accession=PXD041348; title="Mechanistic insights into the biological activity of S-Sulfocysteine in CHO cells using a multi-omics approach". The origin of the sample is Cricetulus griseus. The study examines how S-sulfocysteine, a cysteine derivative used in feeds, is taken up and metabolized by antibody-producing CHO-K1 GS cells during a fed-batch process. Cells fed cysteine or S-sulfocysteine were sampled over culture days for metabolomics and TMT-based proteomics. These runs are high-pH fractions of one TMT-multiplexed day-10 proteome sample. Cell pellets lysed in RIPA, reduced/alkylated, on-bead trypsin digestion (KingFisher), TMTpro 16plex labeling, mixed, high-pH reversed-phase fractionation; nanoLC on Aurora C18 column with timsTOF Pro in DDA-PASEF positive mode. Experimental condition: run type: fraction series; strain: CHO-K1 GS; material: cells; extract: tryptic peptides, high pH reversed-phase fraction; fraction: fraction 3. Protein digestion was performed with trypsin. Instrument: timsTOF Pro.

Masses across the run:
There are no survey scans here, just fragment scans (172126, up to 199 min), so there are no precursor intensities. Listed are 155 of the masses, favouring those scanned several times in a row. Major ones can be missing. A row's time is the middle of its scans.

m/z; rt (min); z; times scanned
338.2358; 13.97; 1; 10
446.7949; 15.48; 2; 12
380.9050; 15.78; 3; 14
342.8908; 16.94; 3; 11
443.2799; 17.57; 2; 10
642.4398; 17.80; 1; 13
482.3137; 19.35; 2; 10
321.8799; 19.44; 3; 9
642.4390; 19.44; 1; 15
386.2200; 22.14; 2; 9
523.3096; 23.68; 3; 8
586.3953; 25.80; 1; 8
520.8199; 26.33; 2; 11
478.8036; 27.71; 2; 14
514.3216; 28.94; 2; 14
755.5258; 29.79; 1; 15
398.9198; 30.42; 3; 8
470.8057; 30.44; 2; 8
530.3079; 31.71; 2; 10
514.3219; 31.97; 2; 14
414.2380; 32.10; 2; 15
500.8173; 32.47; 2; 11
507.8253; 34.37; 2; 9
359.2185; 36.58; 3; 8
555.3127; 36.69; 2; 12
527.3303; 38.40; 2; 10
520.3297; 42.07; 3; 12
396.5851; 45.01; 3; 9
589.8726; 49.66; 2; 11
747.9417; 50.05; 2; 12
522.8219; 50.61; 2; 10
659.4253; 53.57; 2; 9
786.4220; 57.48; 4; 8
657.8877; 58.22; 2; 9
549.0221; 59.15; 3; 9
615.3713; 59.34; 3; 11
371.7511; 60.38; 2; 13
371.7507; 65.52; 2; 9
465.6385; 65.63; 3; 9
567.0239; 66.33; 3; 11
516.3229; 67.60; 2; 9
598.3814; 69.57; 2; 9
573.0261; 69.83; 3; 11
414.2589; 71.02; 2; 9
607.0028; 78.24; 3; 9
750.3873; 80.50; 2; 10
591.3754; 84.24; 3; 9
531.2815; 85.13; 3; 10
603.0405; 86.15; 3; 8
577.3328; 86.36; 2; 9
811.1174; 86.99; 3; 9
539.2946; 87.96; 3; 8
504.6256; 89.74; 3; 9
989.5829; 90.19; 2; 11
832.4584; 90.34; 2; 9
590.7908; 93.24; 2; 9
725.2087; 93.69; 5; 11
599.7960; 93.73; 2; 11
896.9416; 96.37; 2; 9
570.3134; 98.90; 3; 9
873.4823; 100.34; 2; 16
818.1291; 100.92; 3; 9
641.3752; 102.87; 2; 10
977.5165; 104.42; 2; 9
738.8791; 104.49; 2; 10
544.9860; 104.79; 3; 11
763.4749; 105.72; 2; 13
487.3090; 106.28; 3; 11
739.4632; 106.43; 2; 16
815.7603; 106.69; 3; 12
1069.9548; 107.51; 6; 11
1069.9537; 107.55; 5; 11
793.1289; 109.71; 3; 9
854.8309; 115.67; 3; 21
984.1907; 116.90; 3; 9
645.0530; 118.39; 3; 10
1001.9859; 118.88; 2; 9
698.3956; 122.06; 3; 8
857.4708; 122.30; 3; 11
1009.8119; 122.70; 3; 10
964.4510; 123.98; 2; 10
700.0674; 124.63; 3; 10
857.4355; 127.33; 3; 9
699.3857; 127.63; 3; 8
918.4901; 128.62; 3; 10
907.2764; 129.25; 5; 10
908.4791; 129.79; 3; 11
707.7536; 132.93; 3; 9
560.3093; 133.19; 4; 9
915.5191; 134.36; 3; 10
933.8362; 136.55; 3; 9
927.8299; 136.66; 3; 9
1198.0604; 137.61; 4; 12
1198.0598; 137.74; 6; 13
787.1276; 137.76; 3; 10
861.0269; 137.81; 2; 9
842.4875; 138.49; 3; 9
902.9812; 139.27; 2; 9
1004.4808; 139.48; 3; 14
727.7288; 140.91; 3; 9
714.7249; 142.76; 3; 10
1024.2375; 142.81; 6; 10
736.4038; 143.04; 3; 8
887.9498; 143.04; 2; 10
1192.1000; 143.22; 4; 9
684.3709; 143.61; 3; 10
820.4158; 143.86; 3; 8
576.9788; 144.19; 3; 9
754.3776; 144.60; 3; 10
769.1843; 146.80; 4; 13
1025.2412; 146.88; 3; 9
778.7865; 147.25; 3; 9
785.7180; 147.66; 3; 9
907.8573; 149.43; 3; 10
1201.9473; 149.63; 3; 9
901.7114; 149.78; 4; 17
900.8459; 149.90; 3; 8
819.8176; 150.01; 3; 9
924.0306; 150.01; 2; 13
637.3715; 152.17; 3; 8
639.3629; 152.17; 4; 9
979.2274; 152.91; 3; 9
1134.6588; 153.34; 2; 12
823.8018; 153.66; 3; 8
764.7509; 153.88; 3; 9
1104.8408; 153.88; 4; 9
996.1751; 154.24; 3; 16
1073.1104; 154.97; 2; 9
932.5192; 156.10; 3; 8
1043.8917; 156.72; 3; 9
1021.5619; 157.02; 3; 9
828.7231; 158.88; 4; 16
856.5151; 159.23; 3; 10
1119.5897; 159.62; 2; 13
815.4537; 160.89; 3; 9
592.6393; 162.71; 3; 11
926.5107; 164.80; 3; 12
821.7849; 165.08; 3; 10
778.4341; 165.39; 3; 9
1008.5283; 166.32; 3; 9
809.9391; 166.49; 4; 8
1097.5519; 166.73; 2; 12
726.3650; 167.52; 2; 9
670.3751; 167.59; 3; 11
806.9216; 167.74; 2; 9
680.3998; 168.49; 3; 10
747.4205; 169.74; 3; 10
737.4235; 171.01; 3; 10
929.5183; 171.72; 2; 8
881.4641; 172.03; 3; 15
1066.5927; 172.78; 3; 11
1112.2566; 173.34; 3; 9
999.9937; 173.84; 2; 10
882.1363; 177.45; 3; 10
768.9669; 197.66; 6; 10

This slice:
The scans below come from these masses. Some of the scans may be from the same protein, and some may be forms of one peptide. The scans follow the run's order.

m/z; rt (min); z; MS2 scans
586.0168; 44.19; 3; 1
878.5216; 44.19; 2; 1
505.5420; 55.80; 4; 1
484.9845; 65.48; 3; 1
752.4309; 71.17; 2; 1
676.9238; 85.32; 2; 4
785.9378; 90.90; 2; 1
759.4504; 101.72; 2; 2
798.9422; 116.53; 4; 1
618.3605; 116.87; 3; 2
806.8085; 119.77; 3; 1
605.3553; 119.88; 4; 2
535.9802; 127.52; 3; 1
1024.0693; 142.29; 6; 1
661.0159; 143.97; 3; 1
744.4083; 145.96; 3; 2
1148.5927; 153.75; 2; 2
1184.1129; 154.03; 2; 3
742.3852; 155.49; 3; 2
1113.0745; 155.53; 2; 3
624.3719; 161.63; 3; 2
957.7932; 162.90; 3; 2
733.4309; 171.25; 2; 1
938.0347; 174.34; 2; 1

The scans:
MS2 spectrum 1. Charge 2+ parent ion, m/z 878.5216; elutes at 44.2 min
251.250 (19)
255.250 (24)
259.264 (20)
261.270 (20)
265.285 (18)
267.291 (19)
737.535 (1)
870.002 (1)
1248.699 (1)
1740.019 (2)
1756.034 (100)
Sequence: (+304.21)-K(+304.21)NHMEGK(+304.21) (confidence 60%)
Source protein: Bifunctional phosphoribosylaminoimidazole carboxylase/phosphoribosylaminoimidazole succinocarboxamide synthetase (PAICS, M1RNR0), if the peptide is right
Ion assignments: [(870.002, "precursor-NH3²⁺"), (1248.699, "b5"), (1756.034, "precursor")]

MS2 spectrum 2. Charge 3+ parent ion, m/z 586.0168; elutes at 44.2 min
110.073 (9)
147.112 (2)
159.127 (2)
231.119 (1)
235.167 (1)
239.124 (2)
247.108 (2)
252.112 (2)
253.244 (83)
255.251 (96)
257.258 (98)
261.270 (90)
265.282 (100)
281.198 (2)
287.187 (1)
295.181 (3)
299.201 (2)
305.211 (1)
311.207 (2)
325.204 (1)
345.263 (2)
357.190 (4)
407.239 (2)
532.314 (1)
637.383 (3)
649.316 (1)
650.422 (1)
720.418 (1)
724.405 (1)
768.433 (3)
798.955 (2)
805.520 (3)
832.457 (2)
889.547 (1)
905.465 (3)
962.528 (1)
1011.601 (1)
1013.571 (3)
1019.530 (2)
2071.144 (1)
Sequence: (+304.21)-K(+304.21)NHMEGK(+304.21) (confidence 90%)
Source protein: Bifunctional phosphoribosylaminoimidazole carboxylase/phosphoribosylaminoimidazole succinocarboxamide synthetase (PAICS, M1RNR0)
Ion assignments: [(110.073, "H immonium"), (637.383, "y3"), (768.433, "y4"), (1019.530, "y6")]

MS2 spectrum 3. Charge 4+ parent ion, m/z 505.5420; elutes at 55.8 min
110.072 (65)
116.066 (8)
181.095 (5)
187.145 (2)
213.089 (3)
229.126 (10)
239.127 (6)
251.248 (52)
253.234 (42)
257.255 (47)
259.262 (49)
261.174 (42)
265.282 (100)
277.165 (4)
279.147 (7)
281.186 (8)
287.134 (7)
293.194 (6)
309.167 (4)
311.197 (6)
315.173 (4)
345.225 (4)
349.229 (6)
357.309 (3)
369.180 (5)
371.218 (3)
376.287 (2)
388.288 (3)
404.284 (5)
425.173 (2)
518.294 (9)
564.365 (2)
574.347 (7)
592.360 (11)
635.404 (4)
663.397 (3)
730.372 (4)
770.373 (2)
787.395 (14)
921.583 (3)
Sequence: (+304.21)-VTSAHK(+304.21)GPDETLR (confidence 99%)
Source protein: Bifunctional phosphoribosylaminoimidazole carboxylase/phosphoribosylaminoimidazole succinocarboxamide synthetase (PAICS, M1RNR0)
Ion assignments: [(110.072, "H immonium"), (376.287, "a1"), (404.284, "b1"), (518.294, "y4"), (564.365, "a3"), (574.347, "b3-H2O"), (592.360, "b3"), (635.404, "a4"), (663.397, "b4"), (730.372, "y6"), (770.373, "y7-NH3"), (787.395, "y7")]

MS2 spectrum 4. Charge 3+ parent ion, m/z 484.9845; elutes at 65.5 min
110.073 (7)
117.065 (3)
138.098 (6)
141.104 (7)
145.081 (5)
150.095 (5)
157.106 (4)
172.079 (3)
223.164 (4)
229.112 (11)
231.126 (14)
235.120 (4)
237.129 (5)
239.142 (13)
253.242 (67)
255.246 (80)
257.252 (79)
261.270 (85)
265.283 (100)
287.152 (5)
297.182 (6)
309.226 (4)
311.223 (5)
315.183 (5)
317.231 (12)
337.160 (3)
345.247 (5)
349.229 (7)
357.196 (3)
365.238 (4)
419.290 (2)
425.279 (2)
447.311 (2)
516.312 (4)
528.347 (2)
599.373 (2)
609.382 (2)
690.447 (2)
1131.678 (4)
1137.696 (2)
Sequence: (+304.21)-K(+304.21)VTVIER (confidence 60%)
Source protein: Squalene monooxygenase (Sqle, A0A8C2LVW3), if the peptide is right
Ion assignments: [(516.312, "y4")]

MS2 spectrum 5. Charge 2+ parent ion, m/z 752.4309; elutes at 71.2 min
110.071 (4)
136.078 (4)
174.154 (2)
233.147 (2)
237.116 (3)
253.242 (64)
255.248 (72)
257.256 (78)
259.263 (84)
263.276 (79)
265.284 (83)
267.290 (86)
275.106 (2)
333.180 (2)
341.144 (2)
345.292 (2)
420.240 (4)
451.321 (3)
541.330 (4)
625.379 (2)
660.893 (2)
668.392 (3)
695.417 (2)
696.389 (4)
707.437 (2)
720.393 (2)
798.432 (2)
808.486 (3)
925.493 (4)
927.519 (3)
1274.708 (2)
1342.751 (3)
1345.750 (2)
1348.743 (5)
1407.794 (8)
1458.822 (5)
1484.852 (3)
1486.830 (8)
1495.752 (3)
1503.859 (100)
Sequence: (+304.21)-DLYTQQK(+304.21) (confidence 90%)
Source protein: Protein LZIC (Lzic, A0A8C2LVC8)
Ion assignments: [(136.078, "Y immonium"), (420.240, "b1"), (451.321, "y1"), (668.392, "a3"), (696.389, "b3"), (707.437, "y3"), (808.486, "y4"), (925.493, "b5"), (1503.859, "precursor")]

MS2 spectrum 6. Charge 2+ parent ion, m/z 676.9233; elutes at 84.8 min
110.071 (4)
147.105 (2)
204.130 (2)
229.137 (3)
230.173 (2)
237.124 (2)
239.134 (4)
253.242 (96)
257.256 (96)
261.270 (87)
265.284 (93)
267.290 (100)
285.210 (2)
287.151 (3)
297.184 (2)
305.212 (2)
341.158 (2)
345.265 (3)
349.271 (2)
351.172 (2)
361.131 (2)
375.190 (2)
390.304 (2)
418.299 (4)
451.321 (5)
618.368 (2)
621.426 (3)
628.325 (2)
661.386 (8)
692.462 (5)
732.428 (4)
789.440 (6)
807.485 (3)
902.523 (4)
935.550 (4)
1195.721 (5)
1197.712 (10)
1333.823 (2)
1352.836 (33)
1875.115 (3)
Sequence: (+304.21)-LQDAGIK(+304.21) (confidence 90%)
Source protein: Bifunctional phosphoribosylaminoimidazole carboxylase/phosphoribosylaminoimidazole succinocarboxamide synthetase (PAICS, M1RNR0)
Ion assignments: [(305.212, "whole tag"), (390.304, "a1"), (418.299, "b1"), (451.321, "y1"), (621.426, "y3"), (661.386, "b3"), (692.462, "y4"), (732.428, "b4"), (789.440, "b5"), (807.485, "y5"), (902.523, "b6"), (935.550, "y6"), (1352.836, "precursor")]

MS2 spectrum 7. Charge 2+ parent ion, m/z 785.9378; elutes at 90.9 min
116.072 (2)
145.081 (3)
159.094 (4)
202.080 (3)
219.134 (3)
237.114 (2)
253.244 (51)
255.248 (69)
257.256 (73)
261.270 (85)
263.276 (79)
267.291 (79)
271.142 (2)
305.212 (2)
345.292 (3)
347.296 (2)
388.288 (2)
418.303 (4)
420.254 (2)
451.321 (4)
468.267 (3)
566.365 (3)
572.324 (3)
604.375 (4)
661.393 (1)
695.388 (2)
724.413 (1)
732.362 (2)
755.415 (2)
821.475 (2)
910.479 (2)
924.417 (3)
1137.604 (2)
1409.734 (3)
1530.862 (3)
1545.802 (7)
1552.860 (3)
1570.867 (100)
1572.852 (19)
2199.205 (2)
Sequence: (+304.21)-IWGGSAEDK(+304.21) (confidence 50%)
Source protein: mRNA (2'-O-methyladenosine-N(6)-)-methyltransferase (Pcif1, G3H8V3), if the peptide is right
Ion assignments: [(159.094, "W immonium"), (305.212, "whole tag"), (418.303, "b1"), (451.321, "y1"), (604.375, "b2"), (661.393, "b3"), (695.388, "y3"), (910.479, "y6"), (1570.867, "precursor")]

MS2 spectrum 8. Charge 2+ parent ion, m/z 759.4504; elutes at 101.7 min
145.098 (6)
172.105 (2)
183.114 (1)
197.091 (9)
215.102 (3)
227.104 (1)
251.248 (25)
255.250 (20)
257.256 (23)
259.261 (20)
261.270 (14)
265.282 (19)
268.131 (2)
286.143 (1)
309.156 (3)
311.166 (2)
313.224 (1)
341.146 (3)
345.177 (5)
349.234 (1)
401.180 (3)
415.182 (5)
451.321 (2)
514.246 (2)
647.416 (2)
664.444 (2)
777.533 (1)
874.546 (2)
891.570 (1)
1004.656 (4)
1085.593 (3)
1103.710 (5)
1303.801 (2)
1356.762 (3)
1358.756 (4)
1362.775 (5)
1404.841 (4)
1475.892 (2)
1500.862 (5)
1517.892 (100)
Sequence: (+42.01)-ATAEVLNIGRK(+304.21) (confidence 90%)
Source protein: Bifunctional phosphoribosylaminoimidazole carboxylase/phosphoribosylaminoimidazole succinocarboxamide synthetase (PAICS, M1RNR0)
Ion assignments: [(197.091, "b2-H2O"), (215.102, "b2"), (268.131, "b3-H2O"), (286.143, "b3"), (415.182, "b4"), (451.321, "y1"), (514.246, "b5"), (647.416, "y3-NH3"), (664.444, "y3"), (777.533, "y4"), (874.546, "y5-NH3"), (891.570, "y5"), (1004.656, "y6"), (1103.710, "y7"), (1303.801, "y9"), (1404.841, "y10"), (1517.892, "precursor")]

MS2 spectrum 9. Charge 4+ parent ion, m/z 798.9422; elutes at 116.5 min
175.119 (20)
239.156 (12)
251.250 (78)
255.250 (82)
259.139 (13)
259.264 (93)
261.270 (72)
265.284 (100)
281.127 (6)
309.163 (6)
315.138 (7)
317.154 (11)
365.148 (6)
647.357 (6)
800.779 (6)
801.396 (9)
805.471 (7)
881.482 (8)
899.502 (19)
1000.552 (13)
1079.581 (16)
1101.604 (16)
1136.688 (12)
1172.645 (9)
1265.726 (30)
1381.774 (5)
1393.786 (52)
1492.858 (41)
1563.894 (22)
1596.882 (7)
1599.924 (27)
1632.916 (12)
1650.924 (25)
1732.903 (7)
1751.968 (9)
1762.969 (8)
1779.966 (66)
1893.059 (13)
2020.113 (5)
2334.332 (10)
Sequence: (+304.21)-DVQK(+304.21)GEQVASEIQATTGNNQVLVR (confidence 99%)
Source protein: a variant or close relative of NADP-retinol dehydrogenase (H671_5g13949, A0A061I382)
Ion assignments: [(175.119, "y1"), (881.482, "b11-H2O²⁺"), (899.502, "y8"), (1000.552, "y9"), (1101.604, "y10"), (1136.688, "b5"), (1172.645, "y11"), (1265.726, "b6"), (1393.786, "b7"), (1492.858, "b8"), (1563.894, "b9"), (1596.882, "precursor²⁺"), (1632.916, "b10-H2O"), (1650.924, "b10"), (1751.968, "a11"), (1779.966, "b11"), (1893.059, "b12")]

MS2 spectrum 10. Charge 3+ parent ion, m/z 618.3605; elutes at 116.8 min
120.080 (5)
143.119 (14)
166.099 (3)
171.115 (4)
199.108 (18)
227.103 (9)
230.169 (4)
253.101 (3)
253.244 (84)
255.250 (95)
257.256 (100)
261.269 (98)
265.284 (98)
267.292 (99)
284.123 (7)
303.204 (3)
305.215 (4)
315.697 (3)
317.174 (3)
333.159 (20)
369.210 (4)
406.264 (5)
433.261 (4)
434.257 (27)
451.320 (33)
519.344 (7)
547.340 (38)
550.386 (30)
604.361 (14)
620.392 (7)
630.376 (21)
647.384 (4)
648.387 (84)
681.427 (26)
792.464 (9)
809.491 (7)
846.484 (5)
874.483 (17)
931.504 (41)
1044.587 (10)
Sequence: (+304.21)-EITPEGLQMVK(+304.21) (confidence 99%)
Source protein: a variant or close relative of Bifunctional phosphoribosylaminoimidazole carboxylase/phosphoribosylaminoimidazole succinocarboxamide synthetase (PAICS, M1RNR0)
Ion assignments: [(284.123, "internal PEG"), (305.215, "whole tag"), (406.264, "a1"), (434.257, "b1"), (451.320, "y1"), (519.344, "a2"), (547.340, "b2"), (550.386, "y2"), (620.392, "a3"), (630.376, "b3-H2O"), (648.387, "b3"), (681.427, "y3"), (792.464, "y4-NH3"), (809.491, "y4"), (846.484, "a5"), (874.483, "b5"), (931.504, "b6"), (1044.587, "b7")]

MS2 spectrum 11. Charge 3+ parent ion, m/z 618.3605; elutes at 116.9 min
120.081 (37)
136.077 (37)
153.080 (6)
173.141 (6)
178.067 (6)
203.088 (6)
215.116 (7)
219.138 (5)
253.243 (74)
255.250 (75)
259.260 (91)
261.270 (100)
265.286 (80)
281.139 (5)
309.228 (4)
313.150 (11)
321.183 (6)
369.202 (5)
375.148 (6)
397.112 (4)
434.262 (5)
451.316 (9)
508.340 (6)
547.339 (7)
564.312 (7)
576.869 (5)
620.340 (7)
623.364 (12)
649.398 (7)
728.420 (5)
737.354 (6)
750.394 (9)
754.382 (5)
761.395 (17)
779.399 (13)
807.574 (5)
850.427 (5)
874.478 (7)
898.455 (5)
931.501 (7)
Same precursor as scan 10 and at about the same time. Shared peaks include scan 10's b2, b5, b6 and y1.
Sequence: (+304.21)-EITPEGLQMVK(+304.21) (confidence 90%)
Source protein: a variant or close relative of Bifunctional phosphoribosylaminoimidazole carboxylase/phosphoribosylaminoimidazole succinocarboxamide synthetase (PAICS, M1RNR0)
Ion assignments: [(451.316, "y1"), (547.339, "b2"), (874.478, "b5"), (931.501, "b6")]

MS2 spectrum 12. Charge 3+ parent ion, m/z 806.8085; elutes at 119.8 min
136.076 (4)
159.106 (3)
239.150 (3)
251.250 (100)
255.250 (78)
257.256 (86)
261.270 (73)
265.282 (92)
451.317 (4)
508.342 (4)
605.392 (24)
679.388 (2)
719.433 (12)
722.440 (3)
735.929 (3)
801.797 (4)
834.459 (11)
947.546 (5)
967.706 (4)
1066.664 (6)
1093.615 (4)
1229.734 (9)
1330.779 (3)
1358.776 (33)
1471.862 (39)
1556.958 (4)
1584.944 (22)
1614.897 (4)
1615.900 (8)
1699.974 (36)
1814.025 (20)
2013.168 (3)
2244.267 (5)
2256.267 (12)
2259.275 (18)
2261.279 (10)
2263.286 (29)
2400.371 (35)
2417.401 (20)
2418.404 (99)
Sequence: (+304.21)-TK(+304.21)EVYELLDNPGK(+304.21) (confidence 99%)
Source protein: Bifunctional phosphoribosylaminoimidazole carboxylase/phosphoribosylaminoimidazole succinocarboxamide synthetase (PAICS, M1RNR0)
Ion assignments: [(136.076, "Y immonium"), (451.317, "y1"), (508.342, "y2"), (605.392, "y3"), (719.433, "y4"), (834.459, "y5"), (947.546, "y6"), (1066.664, "b4"), (1229.734, "b5"), (1330.779, "a6"), (1358.776, "b6"), (1471.862, "b7"), (1556.958, "a8"), (1584.944, "b8"), (1699.974, "b9"), (1814.025, "b10"), (2013.168, "y12"), (2418.404, "precursor")]

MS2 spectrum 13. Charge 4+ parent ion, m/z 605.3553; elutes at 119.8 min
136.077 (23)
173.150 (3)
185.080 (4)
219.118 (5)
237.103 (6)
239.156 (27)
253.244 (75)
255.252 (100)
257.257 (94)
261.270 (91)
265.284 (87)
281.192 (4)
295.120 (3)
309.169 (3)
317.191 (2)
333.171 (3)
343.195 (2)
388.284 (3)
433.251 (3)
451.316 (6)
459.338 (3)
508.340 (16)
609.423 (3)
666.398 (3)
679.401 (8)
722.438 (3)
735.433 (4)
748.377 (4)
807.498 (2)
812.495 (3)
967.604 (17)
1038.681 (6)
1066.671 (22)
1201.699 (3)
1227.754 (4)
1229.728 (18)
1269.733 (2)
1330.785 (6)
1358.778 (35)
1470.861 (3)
Same neutral mass as scan 12, at another charge and at about the same time. Shared peaks include scan 12's b4, b5, b6, y1 and y2.
Sequence: (+304.21)-TK(+304.21)EVYELLDNPGK(+304.21) (confidence 99%)
Source protein: Bifunctional phosphoribosylaminoimidazole carboxylase/phosphoribosylaminoimidazole succinocarboxamide synthetase (PAICS, M1RNR0)
Ion assignments: [(136.077, "Y immonium"), (451.316, "y1"), (508.340, "y2"), (967.604, "b3"), (1038.681, "a4"), (1066.671, "b4"), (1229.728, "b5"), (1330.785, "a6"), (1358.778, "b6")]

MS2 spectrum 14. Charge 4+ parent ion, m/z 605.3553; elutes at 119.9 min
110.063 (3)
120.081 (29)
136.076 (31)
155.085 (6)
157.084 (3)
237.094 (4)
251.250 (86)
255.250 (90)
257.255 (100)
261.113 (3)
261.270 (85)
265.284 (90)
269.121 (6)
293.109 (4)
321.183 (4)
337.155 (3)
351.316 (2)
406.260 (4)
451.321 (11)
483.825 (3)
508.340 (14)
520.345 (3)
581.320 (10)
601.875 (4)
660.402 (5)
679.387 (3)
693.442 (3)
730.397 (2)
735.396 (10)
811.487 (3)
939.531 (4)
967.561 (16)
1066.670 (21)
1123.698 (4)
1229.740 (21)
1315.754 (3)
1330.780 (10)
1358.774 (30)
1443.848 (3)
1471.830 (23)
Same precursor as scan 13 and at about the same time. The peaks in common include that scan's b4, b5, b6, y1 and y2.
Sequence: (+304.21)-TK(+304.21)EVYELLDNPGK(+304.21) (confidence 99%)
Source protein: Bifunctional phosphoribosylaminoimidazole carboxylase/phosphoribosylaminoimidazole succinocarboxamide synthetase (PAICS, M1RNR0)
Ion assignments: [(136.076, "Y immonium"), (406.260, "b1"), (451.321, "y1"), (508.340, "y2"), (1066.670, "b4"), (1229.740, "b5"), (1330.780, "a6"), (1358.774, "b6")]

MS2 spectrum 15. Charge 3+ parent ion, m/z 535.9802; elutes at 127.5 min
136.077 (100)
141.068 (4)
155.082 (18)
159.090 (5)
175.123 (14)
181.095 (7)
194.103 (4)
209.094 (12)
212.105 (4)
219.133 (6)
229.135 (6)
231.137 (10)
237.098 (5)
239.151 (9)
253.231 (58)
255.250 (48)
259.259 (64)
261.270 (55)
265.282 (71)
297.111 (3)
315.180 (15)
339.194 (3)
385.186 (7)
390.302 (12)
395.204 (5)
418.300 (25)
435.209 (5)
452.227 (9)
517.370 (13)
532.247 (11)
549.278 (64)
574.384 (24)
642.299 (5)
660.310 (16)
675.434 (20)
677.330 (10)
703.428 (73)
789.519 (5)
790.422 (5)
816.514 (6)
Sequence: (+304.21)-IVGELLQPGGYR (confidence 99%)
Source protein: Squalene monooxygenase (Sqle, A0A8C2LVW3)
Ion assignments: [(136.077, "Y immonium"), (155.082, "internal PG"), (212.105, "internal PGG"), (390.302, "a1"), (395.204, "y3"), (418.300, "b1"), (452.227, "y4"), (517.370, "b2"), (532.247, "y5-NH3"), (549.278, "y5"), (574.384, "b3"), (660.310, "y6-NH3"), (675.434, "a4"), (677.330, "y6"), (703.428, "b4"), (790.422, "y7"), (816.514, "b5")]

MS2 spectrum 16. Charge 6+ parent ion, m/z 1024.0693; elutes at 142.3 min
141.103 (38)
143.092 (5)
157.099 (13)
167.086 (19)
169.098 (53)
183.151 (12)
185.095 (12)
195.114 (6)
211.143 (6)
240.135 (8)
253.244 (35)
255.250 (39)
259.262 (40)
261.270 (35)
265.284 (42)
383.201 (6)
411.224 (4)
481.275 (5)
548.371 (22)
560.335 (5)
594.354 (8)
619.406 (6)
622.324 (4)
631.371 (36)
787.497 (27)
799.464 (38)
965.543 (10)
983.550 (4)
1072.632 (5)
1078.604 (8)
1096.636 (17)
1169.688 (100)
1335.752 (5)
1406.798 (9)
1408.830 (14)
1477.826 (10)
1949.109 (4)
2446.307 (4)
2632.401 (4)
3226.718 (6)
Sequence: unidentified

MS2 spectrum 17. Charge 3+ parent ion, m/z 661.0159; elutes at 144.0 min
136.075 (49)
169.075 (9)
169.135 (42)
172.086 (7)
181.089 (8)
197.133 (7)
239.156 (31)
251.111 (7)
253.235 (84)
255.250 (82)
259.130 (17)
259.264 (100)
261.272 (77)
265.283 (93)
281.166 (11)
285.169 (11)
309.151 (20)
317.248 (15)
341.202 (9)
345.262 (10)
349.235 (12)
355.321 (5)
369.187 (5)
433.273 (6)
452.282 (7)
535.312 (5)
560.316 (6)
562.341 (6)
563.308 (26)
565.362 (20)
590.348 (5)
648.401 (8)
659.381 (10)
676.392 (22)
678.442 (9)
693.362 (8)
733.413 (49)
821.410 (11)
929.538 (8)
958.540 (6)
Sequence: (+304.21)-SNGLGPVMSGNTAYPVI (confidence 65%)
Source protein: Bifunctional phosphoribosylaminoimidazole carboxylase/phosphoribosylaminoimidazole succinocarboxamide synthetase (PAICS, M1RNR0), if the peptide is right
Ion assignments: [(136.075, "Y immonium"), (535.312, "a3"), (563.308, "b3"), (648.401, "a4"), (659.381, "b4-NH3"), (676.392, "b4"), (733.413, "b5"), (929.538, "b7")]

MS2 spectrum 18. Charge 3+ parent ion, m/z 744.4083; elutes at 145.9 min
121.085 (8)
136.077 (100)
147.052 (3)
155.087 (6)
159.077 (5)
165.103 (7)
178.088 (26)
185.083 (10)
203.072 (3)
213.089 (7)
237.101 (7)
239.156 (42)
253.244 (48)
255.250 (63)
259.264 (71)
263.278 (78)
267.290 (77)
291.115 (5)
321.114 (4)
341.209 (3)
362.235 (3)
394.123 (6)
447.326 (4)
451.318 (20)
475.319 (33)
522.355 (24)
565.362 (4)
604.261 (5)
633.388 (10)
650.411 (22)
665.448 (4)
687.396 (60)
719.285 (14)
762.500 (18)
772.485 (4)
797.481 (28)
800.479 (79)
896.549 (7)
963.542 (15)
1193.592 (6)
Sequence: (+304.21)-GIPDLYDDAAVFQAK(+304.21) (confidence 99%)
Source protein: Squalene monooxygenase (Sqle, A0A8C2LVW3)
Ion assignments: [(136.077, "Y immonium"), (362.235, "b1"), (394.123, "internal YDD"), (447.326, "a2"), (451.318, "y1"), (475.319, "b2"), (522.355, "y2"), (604.261, "internal PDLYD"), (633.388, "y3-NH3"), (650.411, "y3"), (687.396, "b4"), (719.285, "internal PDLYDD"), (772.485, "a5"), (797.481, "y4"), (800.479, "b5"), (896.549, "y5"), (963.542, "b6"), (1193.592, "b8")]

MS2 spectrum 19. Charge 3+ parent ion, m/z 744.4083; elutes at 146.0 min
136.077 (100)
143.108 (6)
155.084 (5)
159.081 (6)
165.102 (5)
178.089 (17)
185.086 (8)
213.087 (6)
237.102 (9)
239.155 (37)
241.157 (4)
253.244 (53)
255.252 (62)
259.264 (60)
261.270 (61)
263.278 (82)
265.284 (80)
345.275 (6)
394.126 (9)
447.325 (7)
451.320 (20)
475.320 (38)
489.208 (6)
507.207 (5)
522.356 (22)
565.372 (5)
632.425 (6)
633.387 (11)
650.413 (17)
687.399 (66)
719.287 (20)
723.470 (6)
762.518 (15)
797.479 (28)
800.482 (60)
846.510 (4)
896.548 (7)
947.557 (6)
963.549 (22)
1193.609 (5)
Same precursor as scan 18 and at about the same time. Shared peaks include scan 18's b5, b6, b8, y1, y2, y3, y4 and y5.
Sequence: (+304.21)-GIPDLYDDAAVFQAK(+304.21) (confidence 99%)
Source protein: Squalene monooxygenase (Sqle, A0A8C2LVW3)
Ion assignments: [(136.077, "Y immonium"), (213.087, "internal PD"), (394.126, "internal YDD"), (447.325, "a2"), (451.320, "y1"), (475.320, "b2"), (507.207, "internal DLYD"), (522.356, "y2"), (633.387, "y3-NH3"), (650.413, "y3"), (687.399, "b4"), (719.287, "internal PDLYDD"), (797.479, "y4"), (800.482, "b5"), (896.548, "y5"), (963.549, "b6"), (1193.609, "b8")]

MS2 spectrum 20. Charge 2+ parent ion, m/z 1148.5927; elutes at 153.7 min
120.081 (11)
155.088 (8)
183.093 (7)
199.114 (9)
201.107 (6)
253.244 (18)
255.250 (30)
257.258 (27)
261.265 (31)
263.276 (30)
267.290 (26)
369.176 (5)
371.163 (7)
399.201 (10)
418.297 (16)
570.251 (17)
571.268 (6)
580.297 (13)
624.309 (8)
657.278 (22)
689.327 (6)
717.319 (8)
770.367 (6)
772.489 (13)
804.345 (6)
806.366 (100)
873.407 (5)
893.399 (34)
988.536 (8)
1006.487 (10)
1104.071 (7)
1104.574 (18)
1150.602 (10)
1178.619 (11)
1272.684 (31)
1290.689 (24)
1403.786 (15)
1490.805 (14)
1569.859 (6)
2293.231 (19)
Sequence: (+304.21)-LPSGLGC(+57.02)STILSPEGSAQFA (confidence 90%)
Source protein: Bifunctional phosphoribosylaminoimidazole carboxylase/phosphoribosylaminoimidazole succinocarboxamide synthetase (PAICS, M1RNR0)
Ion assignments: [(120.081, "F immonium"), (418.297, "b1"), (570.251, "internal PEGSAQ"), (772.489, "b5"), (806.366, "y8"), (893.399, "y9"), (1006.487, "y10"), (1272.684, "b10-H2O"), (1290.689, "b10"), (1403.786, "b11"), (1490.805, "b12"), (1569.859, "b13-H2O")]

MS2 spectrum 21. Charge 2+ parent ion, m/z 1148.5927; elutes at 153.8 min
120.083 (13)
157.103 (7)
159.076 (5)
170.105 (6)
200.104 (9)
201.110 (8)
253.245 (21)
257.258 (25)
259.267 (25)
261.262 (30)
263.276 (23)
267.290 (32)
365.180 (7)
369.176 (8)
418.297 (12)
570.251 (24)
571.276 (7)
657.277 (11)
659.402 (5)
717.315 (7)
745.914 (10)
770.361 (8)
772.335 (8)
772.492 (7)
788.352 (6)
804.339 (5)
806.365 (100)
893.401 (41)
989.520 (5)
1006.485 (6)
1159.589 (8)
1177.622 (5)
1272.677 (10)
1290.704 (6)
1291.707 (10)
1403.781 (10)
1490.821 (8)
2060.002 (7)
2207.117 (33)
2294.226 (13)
The same precursor as scan 20 and at about the same time. The peaks in common include scan 20's b1, b5, b10, b11, b12, y8, y9 and y10.
Sequence: (+304.21)-LPSGLGC(+57.02)STILSPEGSAQFA (confidence 90%)
Source protein: Bifunctional phosphoribosylaminoimidazole carboxylase/phosphoribosylaminoimidazole succinocarboxamide synthetase (PAICS, M1RNR0)
Ion assignments: [(120.083, "F immonium"), (159.076, "internal SA"), (200.104, "internal AQ"), (365.180, "y3"), (418.297, "b1"), (570.251, "internal PEGSAQ"), (659.402, "b4"), (772.492, "b5"), (788.352, "y8-H2O"), (806.365, "y8"), (893.401, "y9"), (1006.485, "y10"), (1159.589, "b9-H2O"), (1177.622, "b9"), (1272.677, "b10-H2O"), (1290.704, "b10"), (1403.781, "b11"), (1490.821, "b12"), (2207.117, "b19")]

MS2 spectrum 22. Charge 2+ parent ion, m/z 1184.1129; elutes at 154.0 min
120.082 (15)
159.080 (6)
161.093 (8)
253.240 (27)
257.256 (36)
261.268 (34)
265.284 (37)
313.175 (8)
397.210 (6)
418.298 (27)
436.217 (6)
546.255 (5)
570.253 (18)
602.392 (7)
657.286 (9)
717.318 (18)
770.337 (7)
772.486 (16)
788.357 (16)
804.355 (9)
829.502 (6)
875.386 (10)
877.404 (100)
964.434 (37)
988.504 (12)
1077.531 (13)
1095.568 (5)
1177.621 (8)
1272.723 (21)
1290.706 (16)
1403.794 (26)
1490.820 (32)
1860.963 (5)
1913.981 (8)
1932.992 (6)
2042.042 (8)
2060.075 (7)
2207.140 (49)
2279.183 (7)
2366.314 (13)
Compared with scan 20, this peptide measures about 71.04 Da heavier. Recurring here: that scan's b1, b5, b10, b11 and b12. Moved by the same mass: scan 20's y8 to 877.404 (y9 here), y9 to 964.434 (y10 here), y10 to 1077.531 (y11 here).
Sequence: (+304.21)-LPSGLGC(+57.02)STILSPEGSAQFAA (confidence 99%)
Source protein: Bifunctional phosphoribosylaminoimidazole carboxylase/phosphoribosylaminoimidazole succinocarboxamide synthetase (PAICS, M1RNR0)
Ion assignments: [(120.082, "F immonium"), (161.093, "y2"), (418.298, "b1"), (436.217, "y4"), (570.253, "internal PEGSAQ"), (602.392, "b3"), (772.486, "b5"), (829.502, "b6"), (877.404, "y9"), (964.434, "y10"), (1077.531, "y11"), (1177.621, "b9"), (1290.706, "b10"), (1403.794, "b11"), (1490.820, "b12"), (1860.963, "b16"), (1913.981, "b17-H2O"), (2042.042, "b18-H2O"), (2060.075, "b18"), (2207.140, "b19")]

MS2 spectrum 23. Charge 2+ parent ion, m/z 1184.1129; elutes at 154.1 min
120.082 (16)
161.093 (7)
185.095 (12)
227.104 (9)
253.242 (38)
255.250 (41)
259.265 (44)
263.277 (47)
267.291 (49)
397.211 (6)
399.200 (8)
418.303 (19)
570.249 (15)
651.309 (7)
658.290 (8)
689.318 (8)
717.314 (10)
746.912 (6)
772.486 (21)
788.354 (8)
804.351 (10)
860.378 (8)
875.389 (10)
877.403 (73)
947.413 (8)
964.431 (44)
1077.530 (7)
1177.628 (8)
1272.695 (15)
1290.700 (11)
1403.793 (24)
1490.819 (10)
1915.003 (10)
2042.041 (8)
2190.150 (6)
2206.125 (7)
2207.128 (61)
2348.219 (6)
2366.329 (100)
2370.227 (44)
Same precursor as scan 22 and at about the same time. Shared peaks include that scan's b10, b11, b12, b19, y2, y9, y10 and y11.
Sequence: (+304.21)-LPSGLGC(+57.02)STILSPEGSAQFAA (confidence 90%)
Source protein: Bifunctional phosphoribosylaminoimidazole carboxylase/phosphoribosylaminoimidazole succinocarboxamide synthetase (PAICS, M1RNR0)
Ion assignments: [(120.082, "F immonium"), (161.093, "y2"), (227.104, "internal PE"), (418.303, "b1"), (570.249, "internal PEGSAQ"), (651.309, "y7"), (772.486, "b5"), (860.378, "y9-NH3"), (877.403, "y9"), (947.413, "y10-NH3"), (964.431, "y10"), (1077.530, "y11"), (1177.628, "b9"), (1272.695, "b10-H2O"), (1290.700, "b10"), (1403.793, "b11"), (1490.819, "b12"), (2042.041, "b18-H2O"), (2190.150, "b19-NH3"), (2207.128, "b19")]

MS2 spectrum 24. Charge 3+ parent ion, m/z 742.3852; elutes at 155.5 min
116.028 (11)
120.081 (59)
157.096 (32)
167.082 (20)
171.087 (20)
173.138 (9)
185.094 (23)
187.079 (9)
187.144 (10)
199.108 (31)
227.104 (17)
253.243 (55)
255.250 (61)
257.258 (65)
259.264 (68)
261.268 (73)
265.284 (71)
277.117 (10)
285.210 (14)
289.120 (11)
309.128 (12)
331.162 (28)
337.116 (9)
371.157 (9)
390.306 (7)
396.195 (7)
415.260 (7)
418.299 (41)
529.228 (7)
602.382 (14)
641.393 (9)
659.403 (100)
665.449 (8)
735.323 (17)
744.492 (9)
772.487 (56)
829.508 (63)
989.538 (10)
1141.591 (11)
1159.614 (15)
Relative to scan 20, this peptide measures about 71.04 Da lighter. Recurring here: that scan's b1 and b5. Moved by the same mass: scan 20's y8 to 735.323 (y7 here).
Sequence: (+304.21)-LPSGLGC(+57.02)STILSPEGSAQF (confidence 90%)
Source protein: Bifunctional phosphoribosylaminoimidazole carboxylase/phosphoribosylaminoimidazole succinocarboxamide synthetase (PAICS, M1RNR0)
Ion assignments: [(120.081, "F immonium"), (277.117, "y2-NH3"), (371.157, "internal SPEG"), (390.306, "a1"), (418.299, "b1"), (602.382, "b3"), (641.393, "b4-H2O"), (659.403, "b4"), (735.323, "y7"), (744.492, "a5"), (772.487, "b5"), (829.508, "b6"), (989.538, "b7"), (1159.614, "b9-H2O")]

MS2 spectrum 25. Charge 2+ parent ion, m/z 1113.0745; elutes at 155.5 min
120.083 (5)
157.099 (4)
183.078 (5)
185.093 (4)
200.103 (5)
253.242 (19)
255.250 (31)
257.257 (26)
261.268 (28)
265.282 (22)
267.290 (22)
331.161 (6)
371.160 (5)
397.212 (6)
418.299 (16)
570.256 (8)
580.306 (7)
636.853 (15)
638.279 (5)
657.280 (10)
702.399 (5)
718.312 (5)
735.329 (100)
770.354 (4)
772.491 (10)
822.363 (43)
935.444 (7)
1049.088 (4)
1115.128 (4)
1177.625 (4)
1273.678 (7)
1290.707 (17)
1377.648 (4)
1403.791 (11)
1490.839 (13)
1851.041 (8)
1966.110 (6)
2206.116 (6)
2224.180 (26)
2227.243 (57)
Same neutral mass as scan 24, at another charge and at about the same time. The peaks in common include scan 24's b1, b5 and y7.
Sequence: (+304.21)-LPSGLGC(+57.02)STILSPEGSAQF (confidence 90%)
Source protein: Bifunctional phosphoribosylaminoimidazole carboxylase/phosphoribosylaminoimidazole succinocarboxamide synthetase (PAICS, M1RNR0)
Ion assignments: [(120.083, "F immonium"), (157.099, "internal PS-CO"), (185.093, "internal PS"), (200.103, "internal AQ"), (418.299, "b1"), (570.256, "internal PEGSAQ"), (638.279, "y6"), (718.312, "y7-NH3"), (735.329, "y7"), (772.491, "b5"), (822.363, "y8"), (935.444, "y9"), (1177.625, "b9"), (1290.707, "b10"), (1403.791, "b11")]

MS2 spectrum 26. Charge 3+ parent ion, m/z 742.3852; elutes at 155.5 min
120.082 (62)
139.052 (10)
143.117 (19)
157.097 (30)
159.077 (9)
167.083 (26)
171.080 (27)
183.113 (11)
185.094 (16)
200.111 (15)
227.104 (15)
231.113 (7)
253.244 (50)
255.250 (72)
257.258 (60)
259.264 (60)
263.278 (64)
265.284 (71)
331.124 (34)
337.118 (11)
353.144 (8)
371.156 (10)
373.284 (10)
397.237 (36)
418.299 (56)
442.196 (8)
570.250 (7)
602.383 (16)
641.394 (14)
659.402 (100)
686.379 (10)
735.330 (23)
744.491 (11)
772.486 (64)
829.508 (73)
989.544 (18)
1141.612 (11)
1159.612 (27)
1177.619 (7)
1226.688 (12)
Same precursor as scan 24 and at about the same time. The peaks in common include scan 24's b1, b3, b4, b5, b6, b7 and y7.
Sequence: (+304.21)-LPSGLGC(+57.02)STILSPEGSAQF (confidence 90%)
Source protein: Bifunctional phosphoribosylaminoimidazole carboxylase/phosphoribosylaminoimidazole succinocarboxamide synthetase (PAICS, M1RNR0)
Ion assignments: [(120.082, "F immonium"), (371.156, "internal SPEG"), (418.299, "b1"), (442.196, "internal PEGSA"), (570.250, "internal PEGSAQ"), (602.383, "b3"), (641.394, "b4-H2O"), (659.402, "b4"), (735.330, "y7"), (744.491, "a5"), (772.486, "b5"), (829.508, "b6"), (989.544, "b7"), (1159.612, "b9-H2O"), (1177.619, "b9")]

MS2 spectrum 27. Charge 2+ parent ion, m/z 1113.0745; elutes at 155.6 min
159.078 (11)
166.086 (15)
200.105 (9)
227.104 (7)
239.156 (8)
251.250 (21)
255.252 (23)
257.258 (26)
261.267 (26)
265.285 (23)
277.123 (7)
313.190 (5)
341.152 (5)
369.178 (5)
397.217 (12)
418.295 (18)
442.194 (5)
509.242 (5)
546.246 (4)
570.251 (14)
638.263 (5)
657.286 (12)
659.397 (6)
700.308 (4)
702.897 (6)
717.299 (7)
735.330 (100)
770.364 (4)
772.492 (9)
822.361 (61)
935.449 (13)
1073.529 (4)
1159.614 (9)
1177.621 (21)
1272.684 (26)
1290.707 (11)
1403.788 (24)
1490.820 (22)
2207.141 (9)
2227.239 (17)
Same precursor as scan 25 and at about the same time. The peaks in common include scan 25's b1, b5, b9, b10, b11, y7, y8 and y9.
Sequence: (+304.21)-LPSGLGC(+57.02)STILSPEGSAQF (confidence 99%)
Source protein: Bifunctional phosphoribosylaminoimidazole carboxylase/phosphoribosylaminoimidazole succinocarboxamide synthetase (PAICS, M1RNR0)
Ion assignments: [(159.078, "internal SA"), (166.086, "y1"), (200.105, "internal AQ"), (227.104, "internal PE"), (418.295, "b1"), (442.194, "internal PEGSA"), (509.242, "y5"), (570.251, "internal PEGSAQ"), (659.397, "b4"), (735.330, "y7"), (772.492, "b5"), (822.361, "y8"), (935.449, "y9"), (1159.614, "b9-H2O"), (1177.621, "b9"), (1272.684, "b10-H2O"), (1290.707, "b10"), (1403.788, "b11"), (1490.820, "b12")]

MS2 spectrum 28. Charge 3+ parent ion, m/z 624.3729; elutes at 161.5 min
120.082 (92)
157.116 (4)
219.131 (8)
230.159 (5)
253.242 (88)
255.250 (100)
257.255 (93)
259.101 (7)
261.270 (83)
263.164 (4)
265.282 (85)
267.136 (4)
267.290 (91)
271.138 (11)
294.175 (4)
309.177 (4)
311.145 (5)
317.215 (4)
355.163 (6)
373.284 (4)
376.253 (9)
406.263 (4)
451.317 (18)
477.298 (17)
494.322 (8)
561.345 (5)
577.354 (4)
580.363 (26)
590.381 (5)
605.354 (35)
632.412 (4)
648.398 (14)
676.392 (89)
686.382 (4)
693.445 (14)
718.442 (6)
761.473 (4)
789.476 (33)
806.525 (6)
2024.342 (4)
Sequence: (+304.21)-ATQAIFEILEK(+304.21) (confidence 99%)
Source protein: Bifunctional phosphoribosylaminoimidazole carboxylase/phosphoribosylaminoimidazole succinocarboxamide synthetase (PAICS, M1RNR0)
Ion assignments: [(120.082, "F immonium"), (376.253, "b1"), (451.317, "y1"), (477.298, "b2"), (577.354, "a3"), (580.363, "y2"), (605.354, "b3"), (648.398, "a4"), (676.392, "b4"), (693.445, "y3"), (789.476, "b5"), (806.525, "y4")]

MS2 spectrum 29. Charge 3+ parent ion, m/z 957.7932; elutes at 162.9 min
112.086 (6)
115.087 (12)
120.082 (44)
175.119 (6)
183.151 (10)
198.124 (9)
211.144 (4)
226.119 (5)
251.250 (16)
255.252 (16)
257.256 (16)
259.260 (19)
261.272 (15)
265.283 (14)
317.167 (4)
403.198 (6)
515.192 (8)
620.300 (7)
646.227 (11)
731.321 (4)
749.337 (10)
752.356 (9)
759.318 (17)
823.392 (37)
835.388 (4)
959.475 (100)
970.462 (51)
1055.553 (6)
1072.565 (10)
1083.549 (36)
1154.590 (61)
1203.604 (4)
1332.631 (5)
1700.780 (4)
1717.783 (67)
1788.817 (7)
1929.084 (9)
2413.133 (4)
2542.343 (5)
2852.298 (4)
Sequence: (+304.21)-C(+57.02)GETAFIAPQC(+57.02)EMIPIEWVC(+57.02)R (confidence 99%)
Source protein: Bifunctional phosphoribosylaminoimidazole carboxylase/phosphoribosylaminoimidazole succinocarboxamide synthetase (PAICS, M1RNR0)
Ion assignments: [(112.086, "R-NH3 immonium"), (120.082, "F immonium"), (175.119, "y1"), (183.151, "internal IP-CO"), (198.124, "internal PQ-CO"), (211.144, "internal IP"), (226.119, "internal PQ"), (515.192, "internal PQC(+57.02)E"), (620.300, "y4"), (731.321, "y5-H2O"), (749.337, "y5"), (752.356, "b4"), (759.318, "internal PQC(+57.02)EMI"), (823.392, "b5"), (959.475, "y7"), (970.462, "b6"), (1055.553, "a7"), (1072.565, "y8"), (1083.549, "b7"), (1154.590, "b8"), (1203.604, "y9"), (1332.631, "y10"), (1700.780, "y13-NH3"), (1717.783, "y13"), (1788.817, "y14")]

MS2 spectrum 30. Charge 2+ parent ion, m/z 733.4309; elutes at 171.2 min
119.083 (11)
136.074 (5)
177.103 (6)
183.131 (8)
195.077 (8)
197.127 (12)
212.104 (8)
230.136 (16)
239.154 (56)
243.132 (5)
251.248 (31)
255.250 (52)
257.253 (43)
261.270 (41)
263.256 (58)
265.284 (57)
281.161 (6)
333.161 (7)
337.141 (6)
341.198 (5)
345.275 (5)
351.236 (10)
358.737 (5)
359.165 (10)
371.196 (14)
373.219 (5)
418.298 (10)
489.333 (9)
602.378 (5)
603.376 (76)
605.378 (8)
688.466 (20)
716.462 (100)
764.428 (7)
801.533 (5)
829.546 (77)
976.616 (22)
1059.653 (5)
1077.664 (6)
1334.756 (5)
Sequence: (+304.21)-LANILFTQEL (confidence 99%)
Source protein: NADP-retinol dehydrogenase (H671_5g13949, A0A061I382)
Ion assignments: [(243.132, "y2-H2O"), (371.196, "y3-H2O"), (418.298, "b1"), (489.333, "b2"), (603.376, "b3"), (688.466, "a4"), (716.462, "b4"), (829.546, "b5"), (976.616, "b6"), (1059.653, "b7-H2O"), (1077.664, "b7"), (1334.756, "b9")]

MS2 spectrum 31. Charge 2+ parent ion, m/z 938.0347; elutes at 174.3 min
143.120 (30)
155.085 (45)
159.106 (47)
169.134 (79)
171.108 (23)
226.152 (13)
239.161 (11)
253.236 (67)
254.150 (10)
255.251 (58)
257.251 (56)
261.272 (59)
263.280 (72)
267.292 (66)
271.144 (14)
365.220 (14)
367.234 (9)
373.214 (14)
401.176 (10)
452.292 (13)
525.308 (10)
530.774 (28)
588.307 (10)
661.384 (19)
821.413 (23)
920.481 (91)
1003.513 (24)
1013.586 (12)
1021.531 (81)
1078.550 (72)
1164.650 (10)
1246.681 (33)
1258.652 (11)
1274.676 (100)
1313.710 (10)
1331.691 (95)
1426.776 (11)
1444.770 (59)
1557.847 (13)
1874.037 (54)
Sequence: (+304.21)-LGGEC(+57.02)VTGPVGLLSVL (confidence 99%)
Source protein: Squalene monooxygenase (Sqle, A0A8C2LVW3)
Ion assignments: [(254.150, "internal GPV"), (367.234, "internal PVGL"), (661.384, "b4"), (821.413, "b5"), (920.481, "b6"), (1003.513, "b7-H2O"), (1021.531, "b7"), (1078.550, "b8"), (1246.681, "a10"), (1274.676, "b10"), (1331.691, "b11"), (1426.776, "b12-H2O"), (1444.770, "b12"), (1557.847, "b13")]

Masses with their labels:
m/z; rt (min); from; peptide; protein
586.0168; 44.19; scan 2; (+304.21)-K(+304.21)NHMEGK(+304.21); PAICS
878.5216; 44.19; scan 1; (+304.21)-K(+304.21)NHMEGK(+304.21) (uncertain); PAICS, if the peptide is right
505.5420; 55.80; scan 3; (+304.21)-VTSAHK(+304.21)GPDETLR; PAICS
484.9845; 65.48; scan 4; (+304.21)-K(+304.21)VTVIER (uncertain); Sqle, if the peptide is right
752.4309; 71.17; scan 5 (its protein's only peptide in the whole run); (+304.21)-DLYTQQK(+304.21); Lzic (rests on one peptide)
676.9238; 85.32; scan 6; (+304.21)-LQDAGIK(+304.21); PAICS
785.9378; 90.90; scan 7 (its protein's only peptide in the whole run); (+304.21)-IWGGSAEDK(+304.21) (only a guess); Pcif1, if the peptide is right (rests on one peptide)
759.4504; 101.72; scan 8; (+42.01)-ATAEVLNIGRK(+304.21); PAICS
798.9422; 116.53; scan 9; (+304.21)-DVQK(+304.21)GEQVASEIQATTGNNQVLVR; a variant or close relative of NADP-retinol dehydrogenase (A0A061I382)
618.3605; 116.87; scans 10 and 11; (+304.21)-EITPEGLQMVK(+304.21); a variant or close relative of PAICS
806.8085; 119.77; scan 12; (+304.21)-TK(+304.21)EVYELLDNPGK(+304.21); PAICS
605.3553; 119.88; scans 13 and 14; (+304.21)-TK(+304.21)EVYELLDNPGK(+304.21); PAICS
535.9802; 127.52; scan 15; (+304.21)-IVGELLQPGGYR; Sqle
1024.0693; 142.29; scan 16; unassigned; -
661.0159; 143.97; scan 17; (+304.21)-SNGLGPVMSGNTAYPVI (uncertain); PAICS, if the peptide is right
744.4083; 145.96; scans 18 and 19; (+304.21)-GIPDLYDDAAVFQAK(+304.21); Sqle
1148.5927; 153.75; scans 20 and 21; (+304.21)-LPSGLGC(+57.02)STILSPEGSAQFA; PAICS
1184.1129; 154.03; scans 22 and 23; (+304.21)-LPSGLGC(+57.02)STILSPEGSAQFAA; PAICS
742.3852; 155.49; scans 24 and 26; (+304.21)-LPSGLGC(+57.02)STILSPEGSAQF; PAICS
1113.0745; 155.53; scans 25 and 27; (+304.21)-LPSGLGC(+57.02)STILSPEGSAQF; PAICS
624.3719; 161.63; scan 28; (+304.21)-ATQAIFEILEK(+304.21); PAICS
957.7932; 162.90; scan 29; (+304.21)-C(+57.02)GETAFIAPQC(+57.02)EMIPIEWVC(+57.02)R; PAICS
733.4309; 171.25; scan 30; (+304.21)-LANILFTQEL; NADP-retinol dehydrogenase (A0A061I382)
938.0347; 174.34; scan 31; (+304.21)-LGGEC(+57.02)VTGPVGLLSVL; Sqle

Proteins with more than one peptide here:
- Scans 2, 3, 6, 8, 10, 11, 12, 13, 14, 20, 21, 22, 23, 24, 25, 26, 27, 28 and 29: 11 peptides of Bifunctional phosphoribosylaminoimidazole carboxylase/phosphoribosylaminoimidazole succinocarboxamide synthetase (PAICS, M1RNR0) or of its close relatives. Scans 1 and 17 may belong here too.
- Scans 9 and 30: 2 peptides of NADP-retinol dehydrogenase (H671_5g13949, A0A061I382) or of its close relatives.
- Scans 15, 18, 19 and 31: 3 peptides of Squalene monooxygenase (Sqle, A0A8C2LVW3). These scans cover residues 164-175, 439-453 and 499-514 of its 576 residues. Scan 4 may belong here too.